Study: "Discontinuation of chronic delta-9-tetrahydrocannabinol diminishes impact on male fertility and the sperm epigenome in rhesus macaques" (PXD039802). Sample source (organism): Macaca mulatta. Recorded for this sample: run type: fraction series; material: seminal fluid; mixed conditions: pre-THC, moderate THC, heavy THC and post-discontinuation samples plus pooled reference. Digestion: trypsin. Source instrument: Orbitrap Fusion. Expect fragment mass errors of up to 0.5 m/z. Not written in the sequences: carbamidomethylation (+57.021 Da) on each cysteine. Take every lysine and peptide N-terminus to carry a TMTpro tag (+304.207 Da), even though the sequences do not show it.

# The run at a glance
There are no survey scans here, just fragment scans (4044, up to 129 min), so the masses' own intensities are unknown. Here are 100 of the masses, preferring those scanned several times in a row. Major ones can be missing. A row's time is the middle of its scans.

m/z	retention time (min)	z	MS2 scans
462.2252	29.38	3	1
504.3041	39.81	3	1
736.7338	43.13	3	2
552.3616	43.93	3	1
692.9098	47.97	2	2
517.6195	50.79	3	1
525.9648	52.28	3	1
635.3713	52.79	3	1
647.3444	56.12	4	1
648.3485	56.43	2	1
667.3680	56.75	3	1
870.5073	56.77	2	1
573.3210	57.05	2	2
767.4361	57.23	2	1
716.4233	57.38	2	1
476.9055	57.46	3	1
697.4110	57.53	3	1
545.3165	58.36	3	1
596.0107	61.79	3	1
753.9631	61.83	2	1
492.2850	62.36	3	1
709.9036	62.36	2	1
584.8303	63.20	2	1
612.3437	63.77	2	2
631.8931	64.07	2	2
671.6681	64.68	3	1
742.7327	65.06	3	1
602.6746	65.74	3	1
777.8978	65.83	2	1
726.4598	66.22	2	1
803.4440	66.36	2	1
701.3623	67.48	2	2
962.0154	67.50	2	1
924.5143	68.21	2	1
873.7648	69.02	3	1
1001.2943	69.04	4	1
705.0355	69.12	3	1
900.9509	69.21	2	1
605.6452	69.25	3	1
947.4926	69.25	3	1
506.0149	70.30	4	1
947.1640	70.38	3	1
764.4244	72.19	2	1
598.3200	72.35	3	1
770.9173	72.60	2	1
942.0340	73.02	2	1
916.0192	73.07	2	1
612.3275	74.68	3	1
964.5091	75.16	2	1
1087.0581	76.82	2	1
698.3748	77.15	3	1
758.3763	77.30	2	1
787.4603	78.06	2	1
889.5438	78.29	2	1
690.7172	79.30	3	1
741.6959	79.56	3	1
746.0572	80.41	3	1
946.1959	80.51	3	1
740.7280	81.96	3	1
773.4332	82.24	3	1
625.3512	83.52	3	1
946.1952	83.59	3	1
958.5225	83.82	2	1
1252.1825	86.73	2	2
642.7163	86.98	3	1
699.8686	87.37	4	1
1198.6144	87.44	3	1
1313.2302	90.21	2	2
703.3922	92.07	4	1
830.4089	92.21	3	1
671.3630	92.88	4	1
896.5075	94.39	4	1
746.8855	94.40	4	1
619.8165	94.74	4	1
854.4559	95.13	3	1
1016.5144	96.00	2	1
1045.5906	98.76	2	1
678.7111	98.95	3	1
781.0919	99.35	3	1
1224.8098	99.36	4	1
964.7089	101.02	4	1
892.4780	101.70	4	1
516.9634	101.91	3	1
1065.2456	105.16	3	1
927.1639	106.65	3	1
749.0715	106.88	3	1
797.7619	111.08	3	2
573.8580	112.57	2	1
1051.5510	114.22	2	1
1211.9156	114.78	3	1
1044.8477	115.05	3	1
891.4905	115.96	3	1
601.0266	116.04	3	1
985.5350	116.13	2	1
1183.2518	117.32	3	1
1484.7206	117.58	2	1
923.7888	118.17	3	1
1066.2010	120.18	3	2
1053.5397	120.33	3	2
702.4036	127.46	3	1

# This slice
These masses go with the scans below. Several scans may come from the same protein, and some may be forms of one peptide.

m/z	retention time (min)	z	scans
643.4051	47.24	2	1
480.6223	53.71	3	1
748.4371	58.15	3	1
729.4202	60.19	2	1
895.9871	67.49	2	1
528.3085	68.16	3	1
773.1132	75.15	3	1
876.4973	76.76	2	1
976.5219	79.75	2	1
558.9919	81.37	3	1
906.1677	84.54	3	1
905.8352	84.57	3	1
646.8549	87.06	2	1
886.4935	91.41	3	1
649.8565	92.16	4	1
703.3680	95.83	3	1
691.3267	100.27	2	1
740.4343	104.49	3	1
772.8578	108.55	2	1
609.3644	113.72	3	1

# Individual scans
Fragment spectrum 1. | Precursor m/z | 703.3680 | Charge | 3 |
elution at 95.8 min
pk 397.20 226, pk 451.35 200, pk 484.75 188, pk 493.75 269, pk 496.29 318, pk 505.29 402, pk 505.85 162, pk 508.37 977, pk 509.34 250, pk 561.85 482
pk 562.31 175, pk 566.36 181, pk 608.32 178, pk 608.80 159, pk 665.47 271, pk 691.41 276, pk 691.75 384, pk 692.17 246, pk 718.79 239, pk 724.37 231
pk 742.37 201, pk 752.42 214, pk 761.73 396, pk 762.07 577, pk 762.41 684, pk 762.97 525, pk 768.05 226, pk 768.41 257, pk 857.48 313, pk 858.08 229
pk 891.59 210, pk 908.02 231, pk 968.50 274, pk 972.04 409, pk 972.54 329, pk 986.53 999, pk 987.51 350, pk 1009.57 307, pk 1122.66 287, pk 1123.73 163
Plausible peptides:
  NFVQTDLPFHPLTQM[Oxidation], probability 0.99
Protein: Sortilin (SORT1, A0A1D5QVV8)
Explained peaks:
508.37 y4
742.37 y6 +HP
986.53 y8 +PF
493.75 y8²⁺
566.36 b2 +NF
665.47 b3 +V
1009.57 b6 +QTD
1122.66 b7 +L
561.85 b7²⁺
752.42 b10²⁺ +PFH
857.48 b12²⁺ +PL
908.02 b13²⁺ +T
972.04 b14²⁺ +Q
724.37 y6-H2O
968.50 y8-H2O
484.75 y8-H2O²⁺
509.34 y4 M+1
987.51 y8 M+1
1123.73 b7 M+1

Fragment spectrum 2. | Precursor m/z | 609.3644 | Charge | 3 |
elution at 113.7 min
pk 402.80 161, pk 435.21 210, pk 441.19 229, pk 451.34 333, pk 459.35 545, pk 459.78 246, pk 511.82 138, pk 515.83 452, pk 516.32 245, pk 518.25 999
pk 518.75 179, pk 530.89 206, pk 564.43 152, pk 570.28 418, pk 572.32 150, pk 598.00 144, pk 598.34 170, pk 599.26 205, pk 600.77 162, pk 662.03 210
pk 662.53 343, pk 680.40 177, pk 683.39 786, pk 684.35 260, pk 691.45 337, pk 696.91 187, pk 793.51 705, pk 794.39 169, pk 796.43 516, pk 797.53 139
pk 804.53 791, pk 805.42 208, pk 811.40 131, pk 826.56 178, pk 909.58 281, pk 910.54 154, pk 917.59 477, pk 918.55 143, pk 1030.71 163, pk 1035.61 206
Plausible peptides:
  TIDGILLLIEHER, probability 0.99
Protein: Cullin-4A (CUL4A, H9G0T8)
Explained peaks:
441.19 y3 +HER
570.28 y4 +E
683.39 y5 +I
796.43 y6 +L
909.58 y7 +L
511.82 y8²⁺ +L
691.45 b4
804.53 b5 +I
917.59 b6 +L
459.35 b6²⁺
1030.71 b7 +L
515.83 b7²⁺
572.32 b8²⁺ +L
826.56 b12²⁺
684.35 y5 M+1
797.53 y6 M+1
805.42 b5 M+1
910.54 y7 M+1
918.55 b6 M+1

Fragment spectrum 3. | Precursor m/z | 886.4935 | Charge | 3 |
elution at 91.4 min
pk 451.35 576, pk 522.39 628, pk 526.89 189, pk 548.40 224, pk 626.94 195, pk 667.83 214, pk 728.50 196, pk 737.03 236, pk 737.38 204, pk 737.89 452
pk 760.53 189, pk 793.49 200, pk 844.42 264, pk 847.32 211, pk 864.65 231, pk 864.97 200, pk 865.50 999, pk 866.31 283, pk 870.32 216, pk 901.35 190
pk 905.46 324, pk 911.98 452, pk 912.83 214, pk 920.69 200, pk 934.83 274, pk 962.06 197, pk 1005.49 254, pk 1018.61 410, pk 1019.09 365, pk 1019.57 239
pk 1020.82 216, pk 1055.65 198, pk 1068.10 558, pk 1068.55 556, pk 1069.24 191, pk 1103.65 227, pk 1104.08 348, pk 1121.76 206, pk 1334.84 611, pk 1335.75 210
Plausible peptides:
  ISGETIFVTAPHEATAGIIGVNR, probability 0.50
  anything else, probability 0.50
Protein: Clathrin heavy chain (CLTC, I0FP57), if the peptide is right
Explained peaks:
728.50 y7
1334.84 y13
667.83 y13²⁺
905.46 b6
526.89 b7²⁺ +F
626.94 b9²⁺ +VT
844.42 b13²⁺
1335.75 y13 M+1

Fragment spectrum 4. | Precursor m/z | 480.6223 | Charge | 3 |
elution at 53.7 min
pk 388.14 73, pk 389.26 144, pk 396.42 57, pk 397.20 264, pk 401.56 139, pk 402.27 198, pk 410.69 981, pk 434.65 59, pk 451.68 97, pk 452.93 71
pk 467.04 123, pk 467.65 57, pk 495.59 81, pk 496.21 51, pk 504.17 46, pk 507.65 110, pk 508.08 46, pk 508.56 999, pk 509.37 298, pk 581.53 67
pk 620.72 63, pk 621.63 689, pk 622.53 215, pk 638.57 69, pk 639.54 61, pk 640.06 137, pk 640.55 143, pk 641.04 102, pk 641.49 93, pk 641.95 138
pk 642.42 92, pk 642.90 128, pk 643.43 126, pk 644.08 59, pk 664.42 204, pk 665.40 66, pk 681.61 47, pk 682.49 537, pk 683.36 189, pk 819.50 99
Plausible peptides:
  EFTHLGK, probability 0.99
Protein: Vitamin D-binding protein (GC, F6WR51)
Explained peaks:
451.68 y1 +K
508.56 y2 +G
621.63 y3 +L
504.17 y6²⁺ +FTH
581.53 b2 +EF
682.49 b3 +T
819.50 b4 +H
410.69 b4²⁺
467.04 b5²⁺ +L
401.56 b4-H2O²⁺
509.37 y2 M+1
622.53 y3 M+1
683.36 b3 M+1

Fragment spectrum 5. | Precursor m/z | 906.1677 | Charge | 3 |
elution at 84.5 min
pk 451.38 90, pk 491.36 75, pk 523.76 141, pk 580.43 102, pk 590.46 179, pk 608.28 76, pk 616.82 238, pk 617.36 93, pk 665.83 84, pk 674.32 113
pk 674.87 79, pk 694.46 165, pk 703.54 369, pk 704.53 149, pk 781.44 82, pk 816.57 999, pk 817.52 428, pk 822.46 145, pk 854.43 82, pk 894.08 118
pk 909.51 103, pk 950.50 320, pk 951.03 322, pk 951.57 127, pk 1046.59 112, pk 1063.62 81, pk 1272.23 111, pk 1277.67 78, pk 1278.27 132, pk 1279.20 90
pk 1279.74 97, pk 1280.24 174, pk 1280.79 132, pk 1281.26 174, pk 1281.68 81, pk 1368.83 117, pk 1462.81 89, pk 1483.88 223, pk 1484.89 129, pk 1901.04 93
Plausible peptides:
  SVVLIPLGAVDDGEHSQNEK via the M+1 peak, probability 0.99
Protein: Carnosine dipeptidase 1 (CNDP1, A0A1D5RC16)
Explained peaks:
451.38 y1 +K
580.43 y2 +E
694.46 y3 +N
822.46 y4 +Q
909.51 y5 +S
1046.59 y6 +H
523.76 y6²⁺
616.82 y8²⁺ +GE
674.32 y9²⁺ +D
1462.81 y10 +D
781.44 y11²⁺ +V
950.50 y15²⁺
1063.62 y17²⁺ +LI
491.36 b2 +SV
590.46 b3 +V
703.54 b4 +L
816.57 b5 +I
1368.83 b11
1483.88 b12 +D
704.53 b4 M+1
817.52 b5 M+1
1484.89 b12 M+1

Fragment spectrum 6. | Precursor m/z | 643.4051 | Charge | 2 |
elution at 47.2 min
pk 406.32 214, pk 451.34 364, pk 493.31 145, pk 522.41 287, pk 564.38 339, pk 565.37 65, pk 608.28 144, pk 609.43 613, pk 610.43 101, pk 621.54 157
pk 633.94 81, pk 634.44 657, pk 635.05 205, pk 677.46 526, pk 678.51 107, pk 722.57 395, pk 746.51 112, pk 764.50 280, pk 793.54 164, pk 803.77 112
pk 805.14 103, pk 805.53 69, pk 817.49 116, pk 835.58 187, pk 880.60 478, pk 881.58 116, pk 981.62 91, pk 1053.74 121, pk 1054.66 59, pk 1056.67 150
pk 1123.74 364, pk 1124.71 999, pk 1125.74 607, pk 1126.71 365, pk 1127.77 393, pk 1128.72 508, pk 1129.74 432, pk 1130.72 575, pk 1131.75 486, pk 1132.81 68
Plausible peptides:
  TSALSAK, probability 0.99
Protein: Vitamin D-binding protein (GC, F6WR51)
Explained peaks:
451.34 y1 +K
522.41 y2 +A
609.43 y3 +S
722.57 y4 +L
793.54 y5 +A
880.60 y6 +S
406.32 b1 +T
493.31 b2 +S
564.38 b3 +A
677.46 b4 +L
764.50 b5 +S
835.58 b6 +A
746.51 b5-H2O
817.49 b6-H2O
634.44 parent-H2O²⁺
565.37 b3 M+1
610.43 y3 M+1
678.51 b4 M+1
881.58 y6 M+1

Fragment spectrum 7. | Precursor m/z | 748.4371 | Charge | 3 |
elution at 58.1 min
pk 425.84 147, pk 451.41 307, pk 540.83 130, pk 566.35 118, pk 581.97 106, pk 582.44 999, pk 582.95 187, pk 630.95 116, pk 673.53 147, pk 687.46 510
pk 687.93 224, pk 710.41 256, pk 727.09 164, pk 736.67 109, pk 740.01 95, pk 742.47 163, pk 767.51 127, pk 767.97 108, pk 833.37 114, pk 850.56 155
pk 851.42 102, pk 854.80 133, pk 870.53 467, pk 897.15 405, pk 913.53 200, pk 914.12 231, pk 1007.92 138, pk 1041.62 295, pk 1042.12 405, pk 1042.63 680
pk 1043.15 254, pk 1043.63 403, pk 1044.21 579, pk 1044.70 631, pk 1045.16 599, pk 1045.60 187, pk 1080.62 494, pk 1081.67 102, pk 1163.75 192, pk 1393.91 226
Plausible peptides:
  IKPSEPICGSDK, probability 0.99
Protein: Serine peptidase inhibitor Kazal type 8 (putative) (SPINK8, A0A1D5QTU0)
Explained peaks:
451.41 y1 +K
566.35 y2 +D
710.41 y4 +GS
870.53 y5 +C
1080.62 y7 +PI
540.83 y7²⁺
913.53 y11²⁺
850.56 b2 +IK
425.84 b2²⁺
1163.75 b5 +PSE
582.44 b5²⁺
630.95 b6²⁺ +P
687.46 b7²⁺ +I
767.51 b8²⁺ +C
897.15 b11²⁺ +GSD
742.47 parent-H2O³⁺
851.42 b2 M+1
1081.67 y7 M+1

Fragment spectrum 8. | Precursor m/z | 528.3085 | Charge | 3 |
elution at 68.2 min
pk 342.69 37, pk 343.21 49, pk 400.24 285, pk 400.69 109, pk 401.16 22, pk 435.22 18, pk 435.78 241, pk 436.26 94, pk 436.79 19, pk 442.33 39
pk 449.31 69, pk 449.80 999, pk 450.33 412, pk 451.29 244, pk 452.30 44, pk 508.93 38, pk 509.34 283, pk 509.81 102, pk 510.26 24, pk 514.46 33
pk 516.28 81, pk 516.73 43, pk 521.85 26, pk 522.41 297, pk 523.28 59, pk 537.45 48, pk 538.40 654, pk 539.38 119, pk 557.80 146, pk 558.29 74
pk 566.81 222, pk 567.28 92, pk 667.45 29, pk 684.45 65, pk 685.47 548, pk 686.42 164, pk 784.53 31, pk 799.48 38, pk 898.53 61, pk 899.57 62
Plausible peptides:
  HLEDVFSK, probability 0.99
Protein: Carnosine dipeptidase 1 (CNDP1, A0A1D5RC16)
Explained peaks:
538.40 y2 +SK
685.47 y3 +F
784.53 y4 +V
899.57 y5 +D
442.33 b1 +H
684.45 b3 +LE
799.48 b4 +D
400.24 b4²⁺
898.53 b5 +V
449.80 b5²⁺
566.81 b7²⁺ +FS
537.45 b2-H2O
557.80 b7-H2O²⁺
522.41 parent-H2O³⁺
539.38 y2 M+1
686.42 y3 M+1

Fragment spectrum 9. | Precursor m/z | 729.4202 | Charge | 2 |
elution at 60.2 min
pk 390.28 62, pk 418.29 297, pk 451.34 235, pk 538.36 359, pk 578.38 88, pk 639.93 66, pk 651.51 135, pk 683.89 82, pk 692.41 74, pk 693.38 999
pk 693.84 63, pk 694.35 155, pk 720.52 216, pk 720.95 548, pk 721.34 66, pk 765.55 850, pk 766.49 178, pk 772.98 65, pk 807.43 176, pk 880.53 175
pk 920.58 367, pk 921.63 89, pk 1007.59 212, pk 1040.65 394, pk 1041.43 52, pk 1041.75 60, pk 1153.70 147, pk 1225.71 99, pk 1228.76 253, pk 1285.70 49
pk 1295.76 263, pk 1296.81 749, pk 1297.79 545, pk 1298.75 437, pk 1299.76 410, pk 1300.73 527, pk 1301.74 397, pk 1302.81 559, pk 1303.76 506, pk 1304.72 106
Plausible peptides:
  LCDNLSK, probability 0.99
Protein: Vitamin D-binding protein (GC, F6WR51)
Explained peaks:
451.34 y1 +K
538.36 y2 +S
651.51 y3 +L
765.55 y4 +N
880.53 y5 +D
1040.65 y6 +C
418.29 b1 +L
578.38 b2 +C
693.38 b3 +D
807.43 b4 +N
920.58 b5 +L
1007.59 b6 +S
390.28 a1
720.52 parent-H2O²⁺
766.49 y4 M+1
921.63 b5 M+1

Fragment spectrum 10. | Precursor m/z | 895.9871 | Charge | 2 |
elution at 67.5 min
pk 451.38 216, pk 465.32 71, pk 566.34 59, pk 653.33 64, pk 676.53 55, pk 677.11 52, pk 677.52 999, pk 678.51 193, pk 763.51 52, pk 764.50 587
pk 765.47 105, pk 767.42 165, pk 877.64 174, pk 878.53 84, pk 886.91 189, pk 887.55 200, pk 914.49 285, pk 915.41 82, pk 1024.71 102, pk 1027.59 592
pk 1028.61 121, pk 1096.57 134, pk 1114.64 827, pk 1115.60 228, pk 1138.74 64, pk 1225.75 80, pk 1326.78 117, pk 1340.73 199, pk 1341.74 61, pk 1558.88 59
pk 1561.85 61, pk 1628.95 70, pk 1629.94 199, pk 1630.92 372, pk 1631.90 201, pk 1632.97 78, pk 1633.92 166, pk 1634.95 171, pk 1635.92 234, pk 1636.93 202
Plausible peptides:
  CTSNFLSPEK, probability 0.99
Protein: Sortilin (SORT1, A0A1D5QVV8)
Explained peaks:
451.38 y1 +K
677.52 y3 +PE
764.50 y4 +S
877.64 y5 +L
1024.71 y6 +F
1138.74 y7 +N
1225.75 y8 +S
1326.78 y9 +T
465.32 b1 +C
566.34 b2 +T
653.33 b3 +S
767.42 b4 +N
914.49 b5 +F
1027.59 b6 +L
1114.64 b7 +S
1340.73 b9 +PE
1096.57 b7-H2O
886.91 parent-H2O²⁺
678.51 y3 M+1
765.47 y4 M+1
878.53 y5 M+1
915.41 b5 M+1
1028.61 b6 M+1
1115.60 b7 M+1
1341.74 b9 M+1

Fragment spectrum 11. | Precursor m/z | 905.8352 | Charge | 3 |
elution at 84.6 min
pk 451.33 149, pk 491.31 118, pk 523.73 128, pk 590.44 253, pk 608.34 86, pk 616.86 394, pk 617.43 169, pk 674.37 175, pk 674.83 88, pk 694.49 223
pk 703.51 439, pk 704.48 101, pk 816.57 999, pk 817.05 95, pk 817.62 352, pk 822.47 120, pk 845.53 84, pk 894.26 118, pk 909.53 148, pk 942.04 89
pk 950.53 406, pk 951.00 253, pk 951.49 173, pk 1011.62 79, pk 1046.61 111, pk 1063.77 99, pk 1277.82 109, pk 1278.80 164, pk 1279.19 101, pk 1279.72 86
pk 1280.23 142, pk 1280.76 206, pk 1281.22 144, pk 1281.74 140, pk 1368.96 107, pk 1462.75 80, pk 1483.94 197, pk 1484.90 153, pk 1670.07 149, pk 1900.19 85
Plausible peptides:
  SVVLIPLGAVDDGEHSQNEK, probability 0.99
Protein: Carnosine dipeptidase 1 (CNDP1, A0A1D5RC16)
Explained peaks:
451.33 y1 +K
694.49 y3 +NE
822.47 y4 +Q
909.53 y5 +S
1046.61 y6 +H
523.73 y6²⁺
616.86 y8²⁺ +GE
674.37 y9²⁺ +D
1462.75 y10 +D
817.05 y12²⁺ +AV
845.53 y13²⁺ +G
950.53 y15²⁺ +PL
1063.77 y17²⁺ +LI
491.31 b2 +SV
590.44 b3 +V
703.51 b4 +L
816.57 b5 +I
1368.96 b11
1483.94 b12 +D
1670.07 b14 +GE
1011.62 b17²⁺ +HSQ
704.48 b4 M+1
1484.90 b12 M+1

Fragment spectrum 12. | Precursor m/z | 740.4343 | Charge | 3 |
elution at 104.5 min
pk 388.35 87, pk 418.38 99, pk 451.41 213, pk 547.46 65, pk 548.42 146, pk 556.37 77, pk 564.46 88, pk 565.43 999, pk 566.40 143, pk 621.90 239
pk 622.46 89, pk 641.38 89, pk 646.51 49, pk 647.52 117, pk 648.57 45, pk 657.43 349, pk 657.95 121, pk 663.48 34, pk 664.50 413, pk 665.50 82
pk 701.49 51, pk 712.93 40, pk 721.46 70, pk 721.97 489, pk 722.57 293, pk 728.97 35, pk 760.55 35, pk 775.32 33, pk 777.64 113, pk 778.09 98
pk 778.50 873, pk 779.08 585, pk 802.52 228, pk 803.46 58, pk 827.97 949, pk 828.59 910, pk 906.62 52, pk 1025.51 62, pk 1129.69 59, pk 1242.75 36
Plausible peptides:
  LPDATPTELAELVNK, probability 0.99
Protein: Vitamin D-binding protein (GC, F6WR51)
Explained peaks:
451.41 y1 +K
565.43 y2 +N
664.50 y3 +V
777.64 y4 +L
906.62 y5 +E
418.38 b1 +L
701.49 b4 +PDA
802.52 b5 +T
1129.69 b8 +PTE
1242.75 b9 +L
621.90 b9²⁺
657.43 b10²⁺ +A
721.97 b11²⁺ +E
778.50 b12²⁺ +L
827.97 b13²⁺ +V
547.46 y2-H2O
548.42 y2-NH3
646.51 y3-H2O
647.52 y3-NH3
556.37 b8-H2O²⁺
712.93 b11-H2O²⁺
566.40 y2 M+1
665.50 y3 M+1
803.46 b5 M+1

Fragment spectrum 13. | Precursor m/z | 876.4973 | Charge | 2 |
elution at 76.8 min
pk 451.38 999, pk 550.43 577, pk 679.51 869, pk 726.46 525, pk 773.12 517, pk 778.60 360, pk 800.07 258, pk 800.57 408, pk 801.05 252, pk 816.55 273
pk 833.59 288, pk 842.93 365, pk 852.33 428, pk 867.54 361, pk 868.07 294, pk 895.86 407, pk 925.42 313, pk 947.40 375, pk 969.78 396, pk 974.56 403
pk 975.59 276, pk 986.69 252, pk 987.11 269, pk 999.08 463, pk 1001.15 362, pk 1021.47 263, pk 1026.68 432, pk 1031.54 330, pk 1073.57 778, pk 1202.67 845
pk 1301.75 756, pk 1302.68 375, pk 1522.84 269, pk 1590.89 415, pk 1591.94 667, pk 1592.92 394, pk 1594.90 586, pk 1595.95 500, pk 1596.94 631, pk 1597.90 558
Plausible peptides:
  GNSYFTVEVK, probability 0.98
Protein: Carnosine dipeptidase 1 (CNDP1, A0A1D5RC16)
Explained peaks:
451.38 y1 +K
550.43 y2 +V
679.51 y3 +E
778.60 y4 +V
1026.68 y6 +FT
726.46 b4
974.56 b6 +FT
1073.57 b7 +V
1202.67 b8 +E
1301.75 b9 +V
867.54 parent-H2O²⁺
975.59 b6 M+1
1302.68 b9 M+1

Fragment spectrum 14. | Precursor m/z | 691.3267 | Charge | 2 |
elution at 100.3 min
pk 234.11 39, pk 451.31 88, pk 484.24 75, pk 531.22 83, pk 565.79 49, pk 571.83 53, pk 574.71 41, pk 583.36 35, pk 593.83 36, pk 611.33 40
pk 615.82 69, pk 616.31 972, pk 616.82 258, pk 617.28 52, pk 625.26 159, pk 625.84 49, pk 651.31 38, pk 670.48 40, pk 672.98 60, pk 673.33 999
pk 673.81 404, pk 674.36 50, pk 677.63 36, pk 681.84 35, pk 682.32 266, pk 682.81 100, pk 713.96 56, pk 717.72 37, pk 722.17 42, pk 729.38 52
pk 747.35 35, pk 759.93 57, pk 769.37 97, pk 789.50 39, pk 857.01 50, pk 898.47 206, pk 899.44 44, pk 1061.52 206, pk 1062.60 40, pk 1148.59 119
Plausible peptides:
  FMWEYSTN, probability 0.99
Protein: Vitamin D-binding protein (GC, F6WR51)
Explained peaks:
234.11 y2 +TN
484.24 y4 +YS
583.36 b2 +FM
769.37 b3 +W
898.47 b4 +E
1061.52 b5 +Y
1148.59 b6 +S
682.32 parent-H2O²⁺
899.44 b4 M+1
1062.60 b5 M+1

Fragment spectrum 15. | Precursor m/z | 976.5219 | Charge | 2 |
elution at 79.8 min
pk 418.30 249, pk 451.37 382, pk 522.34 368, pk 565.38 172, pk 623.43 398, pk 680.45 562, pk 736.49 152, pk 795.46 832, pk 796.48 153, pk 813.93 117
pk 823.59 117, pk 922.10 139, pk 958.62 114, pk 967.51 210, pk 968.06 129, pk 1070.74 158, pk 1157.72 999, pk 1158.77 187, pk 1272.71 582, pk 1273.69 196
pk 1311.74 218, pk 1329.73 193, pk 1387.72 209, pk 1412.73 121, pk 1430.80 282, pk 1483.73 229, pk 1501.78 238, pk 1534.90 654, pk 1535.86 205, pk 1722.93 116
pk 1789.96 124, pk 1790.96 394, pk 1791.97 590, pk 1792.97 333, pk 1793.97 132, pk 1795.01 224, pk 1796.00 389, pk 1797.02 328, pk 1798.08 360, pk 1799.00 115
Plausible peptides:
  IFDDSSCSLTAK, probability 0.99
Protein: Choline transporter-like protein (SLC44A2, F6RT54)
Explained peaks:
451.37 y1 +K
522.34 y2 +A
623.43 y3 +T
736.49 y4 +L
823.59 y5 +S
1070.74 y7 +SC
1157.72 y8 +S
1272.71 y9 +D
1387.72 y10 +D
1534.90 y11 +F
418.30 b1 +I
565.38 b2 +F
680.45 b3 +D
795.46 b4 +D
1329.73 b9
1430.80 b10 +T
1501.78 b11 +A
1311.74 b9-H2O
1412.73 b10-H2O
1483.73 b11-H2O
967.51 parent-H2O²⁺
796.48 b4 M+1
1158.77 y8 M+1
1273.69 y9 M+1
1535.86 y11 M+1

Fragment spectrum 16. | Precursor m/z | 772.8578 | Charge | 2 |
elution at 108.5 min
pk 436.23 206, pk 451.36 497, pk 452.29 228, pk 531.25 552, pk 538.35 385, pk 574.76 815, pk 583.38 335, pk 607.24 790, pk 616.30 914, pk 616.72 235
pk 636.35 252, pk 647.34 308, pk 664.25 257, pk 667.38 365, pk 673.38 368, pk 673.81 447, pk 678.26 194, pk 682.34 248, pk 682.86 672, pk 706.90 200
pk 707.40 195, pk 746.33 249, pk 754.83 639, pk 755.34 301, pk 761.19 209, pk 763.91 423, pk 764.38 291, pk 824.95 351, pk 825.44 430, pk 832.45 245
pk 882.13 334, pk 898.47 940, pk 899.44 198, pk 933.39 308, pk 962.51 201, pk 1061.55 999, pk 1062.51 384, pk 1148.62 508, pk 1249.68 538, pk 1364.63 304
Against scan 14, the neutral mass is about 163.06 Da heavier. Recurring here: that scan's b2, b4, b5 and b6. Shifted by that mass: that scan's y4 to 647.34 (y5 here).
Plausible peptides:
  FMWEYSTNY, probability 0.99
Protein: Vitamin D-binding protein (GC, F6WR51)
Explained peaks:
647.34 y5
962.51 y7 +WE
583.38 b2 +FM
898.47 b4 +WE
1061.55 b5 +Y
1148.62 b6 +S
1249.68 b7 +T
763.91 parent-H2O²⁺
899.44 b4 M+1
1062.51 b5 M+1

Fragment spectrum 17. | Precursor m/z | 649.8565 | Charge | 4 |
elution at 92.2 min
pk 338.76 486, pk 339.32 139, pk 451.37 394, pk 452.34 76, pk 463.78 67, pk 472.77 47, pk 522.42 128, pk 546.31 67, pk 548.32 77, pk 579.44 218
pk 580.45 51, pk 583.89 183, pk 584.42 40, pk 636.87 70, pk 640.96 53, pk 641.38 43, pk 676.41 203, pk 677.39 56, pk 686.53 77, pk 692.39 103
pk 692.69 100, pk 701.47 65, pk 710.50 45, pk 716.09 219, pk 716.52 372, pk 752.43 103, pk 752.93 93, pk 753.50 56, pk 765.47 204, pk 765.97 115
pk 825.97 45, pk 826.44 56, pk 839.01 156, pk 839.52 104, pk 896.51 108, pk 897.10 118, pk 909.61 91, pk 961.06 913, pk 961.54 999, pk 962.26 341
Plausible peptides:
  YPSLSIHGIEGAFDEPGAK, probability 0.99
Protein: Carnosine dipeptidase 1 (CNDP1, A0A1D5RC16)
Explained peaks:
451.37 y1 +K
522.42 y2 +A
579.44 y3 +G
676.41 y4 +P
338.76 y4²⁺
636.87 b9²⁺
701.47 b10²⁺ +E
839.01 b13²⁺ +GAF
896.51 b14²⁺ +D
961.06 b15²⁺ +E
692.39 b10-H2O²⁺
765.47 b4 or b12²⁺
452.34 y1 M+1
677.39 y4 M+1

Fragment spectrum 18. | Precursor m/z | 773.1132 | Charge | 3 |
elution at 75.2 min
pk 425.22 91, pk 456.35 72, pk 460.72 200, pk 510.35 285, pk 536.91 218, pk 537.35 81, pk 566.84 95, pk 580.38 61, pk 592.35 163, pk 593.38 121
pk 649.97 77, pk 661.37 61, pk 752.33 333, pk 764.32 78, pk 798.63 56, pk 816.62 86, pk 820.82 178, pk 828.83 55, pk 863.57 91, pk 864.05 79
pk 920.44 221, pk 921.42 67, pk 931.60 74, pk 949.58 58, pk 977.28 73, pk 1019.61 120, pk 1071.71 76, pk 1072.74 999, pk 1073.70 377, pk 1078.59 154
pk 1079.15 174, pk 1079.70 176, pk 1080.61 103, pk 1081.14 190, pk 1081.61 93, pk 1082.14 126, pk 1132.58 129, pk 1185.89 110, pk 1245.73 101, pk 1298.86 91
Plausible peptides:
  DGDCPAVLIPSKPLAR, probability 0.99
Protein: Choline transporter-like protein (SLC44A2, F6RT54)
Explained peaks:
456.35 y4
1072.74 y7 +PSK
536.91 y7²⁺
1185.89 y8 +I
1298.86 y9 +L
649.97 y9²⁺
863.57 y13²⁺
949.58 y15²⁺ +GD
592.35 b3 +DGD
752.33 b4 +C
425.22 b5²⁺ +P
920.44 b6 +A
1019.61 b7 +V
510.35 b7²⁺
1132.58 b8 +L
566.84 b8²⁺
1245.73 b9 +I
931.60 b12²⁺ +PSK
460.72 b6²⁺ or y10-H2O³⁺
921.42 b6 M+1
1073.70 y7 M+1

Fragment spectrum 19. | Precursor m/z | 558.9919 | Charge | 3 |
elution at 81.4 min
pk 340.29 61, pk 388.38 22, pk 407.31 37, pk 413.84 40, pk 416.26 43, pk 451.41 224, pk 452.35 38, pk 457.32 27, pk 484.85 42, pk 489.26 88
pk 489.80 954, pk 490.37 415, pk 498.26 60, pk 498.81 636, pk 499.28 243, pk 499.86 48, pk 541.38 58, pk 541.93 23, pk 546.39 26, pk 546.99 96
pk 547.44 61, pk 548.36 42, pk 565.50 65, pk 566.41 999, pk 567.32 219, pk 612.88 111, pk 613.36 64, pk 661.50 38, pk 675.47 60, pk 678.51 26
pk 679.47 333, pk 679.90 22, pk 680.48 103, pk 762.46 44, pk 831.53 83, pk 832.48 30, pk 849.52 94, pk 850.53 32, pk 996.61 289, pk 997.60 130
Plausible peptides:
  QELSSFIDK, probability 0.99
Protein: Vitamin D-binding protein (GC, F6WR51)
Explained peaks:
451.41 y1 +K
566.41 y2 +D
679.47 y3 +I
340.29 y3²⁺
413.84 y4²⁺ +F
457.32 y5²⁺ +S
675.47 b3 +QEL
762.46 b4 +S
849.52 b5 +S
996.61 b6 +F
498.81 b6²⁺
661.50 y3-H2O
831.53 b5-H2O
416.26 b5-H2O²⁺
489.80 b6-H2O²⁺
546.39 b7-H2O²⁺
612.88 b8²⁺ or y8-H2O²⁺
452.35 y1 M+1
567.32 y2 M+1
850.53 b5 M+1
997.60 b6 M+1

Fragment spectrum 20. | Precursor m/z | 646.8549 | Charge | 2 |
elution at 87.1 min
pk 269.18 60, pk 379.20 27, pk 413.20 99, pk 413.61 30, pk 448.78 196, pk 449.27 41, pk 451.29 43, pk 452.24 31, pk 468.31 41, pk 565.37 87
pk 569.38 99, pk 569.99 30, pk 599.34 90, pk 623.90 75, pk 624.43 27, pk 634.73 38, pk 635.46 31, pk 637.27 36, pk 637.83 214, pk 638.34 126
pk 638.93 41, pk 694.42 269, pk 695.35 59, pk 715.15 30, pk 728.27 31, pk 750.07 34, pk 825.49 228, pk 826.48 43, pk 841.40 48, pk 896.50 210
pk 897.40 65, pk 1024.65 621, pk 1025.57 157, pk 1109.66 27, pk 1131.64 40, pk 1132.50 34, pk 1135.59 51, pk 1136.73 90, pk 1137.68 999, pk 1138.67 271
Plausible peptides:
  FLEMAQLH, probability 0.99
Protein: Carnosine dipeptidase 1 (CNDP1, A0A1D5RC16)
Explained peaks:
269.18 y2 +LH
468.31 y4 +AQ
599.34 y5 +M
728.27 y6 +E
841.40 y7 +L
565.37 b2 +FL
694.42 b3 +E
825.49 b4 +M
896.50 b5 +A
1024.65 b6 +Q
1137.68 b7 +L
379.20 y3-H2O
451.29 y4-NH3
1109.66 a7
637.83 parent-H2O²⁺
695.35 b3 M+1
826.48 b4 M+1
897.40 b5 M+1
1025.57 b6 M+1
1138.67 b7 M+1

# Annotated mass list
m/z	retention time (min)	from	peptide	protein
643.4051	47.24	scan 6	TSALSAK	Vitamin D-binding protein (F6WR51)
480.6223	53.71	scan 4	EFTHLGK	Vitamin D-binding protein (F6WR51)
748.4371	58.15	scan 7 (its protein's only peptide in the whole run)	IKPSEPICGSDK	SPINK8 (rests on one peptide)
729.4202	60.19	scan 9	LCDNLSK	Vitamin D-binding protein (F6WR51)
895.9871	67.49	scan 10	CTSNFLSPEK	SORT1
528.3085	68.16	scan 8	HLEDVFSK	CNDP1
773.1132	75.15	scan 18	DGDCPAVLIPSKPLAR	SLC44A2
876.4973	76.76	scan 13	GNSYFTVEVK	CNDP1
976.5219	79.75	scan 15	IFDDSSCSLTAK	SLC44A2
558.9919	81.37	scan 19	QELSSFIDK	Vitamin D-binding protein (F6WR51)
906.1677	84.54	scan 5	SVVLIPLGAVDDGEHSQNEK via the M+1 peak	CNDP1
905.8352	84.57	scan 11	SVVLIPLGAVDDGEHSQNEK	CNDP1
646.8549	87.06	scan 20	FLEMAQLH	CNDP1
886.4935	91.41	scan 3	ISGETIFVTAPHEATAGIIGVNR (uncertain)	CLTC, if the peptide is right
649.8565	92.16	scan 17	YPSLSIHGIEGAFDEPGAK	CNDP1
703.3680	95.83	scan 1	NFVQTDLPFHPLTQM[Oxidation]	SORT1
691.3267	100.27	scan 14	FMWEYSTN	Vitamin D-binding protein (F6WR51)
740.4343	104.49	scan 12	LPDATPTELAELVNK	Vitamin D-binding protein (F6WR51)
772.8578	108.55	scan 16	FMWEYSTNY	Vitamin D-binding protein (F6WR51)
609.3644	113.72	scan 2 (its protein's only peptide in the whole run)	TIDGILLLIEHER	CUL4A (rests on one peptide)

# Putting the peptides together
- Scans 1 and 10: 2 peptides of Sortilin (SORT1, A0A1D5QVV8). These scans cover residues 249-263 and 783-792 of its 878 residues.
- Scans 4, 6, 9, 12, 14, 16 and 19: 7 peptides of Vitamin D-binding protein (GC, F6WR51). These scans cover residues 47-53, 104-110, 175-183, 301-307, 410-418 and 446-460 of its 509 residues.
- Scans 5, 8, 11, 13, 17 and 20: 5 peptides of Carnosine dipeptidase 1 (CNDP1, A0A1D5RC16). These scans cover residues 250-259, 349-367, 398-405, 469-488 and 505-512 of its 512 residues.
- Scans 15 and 18: 2 peptides of Choline transporter-like protein (SLC44A2, F6RT54). These scans cover residues 155-170 and 395-406 of its 711 residues.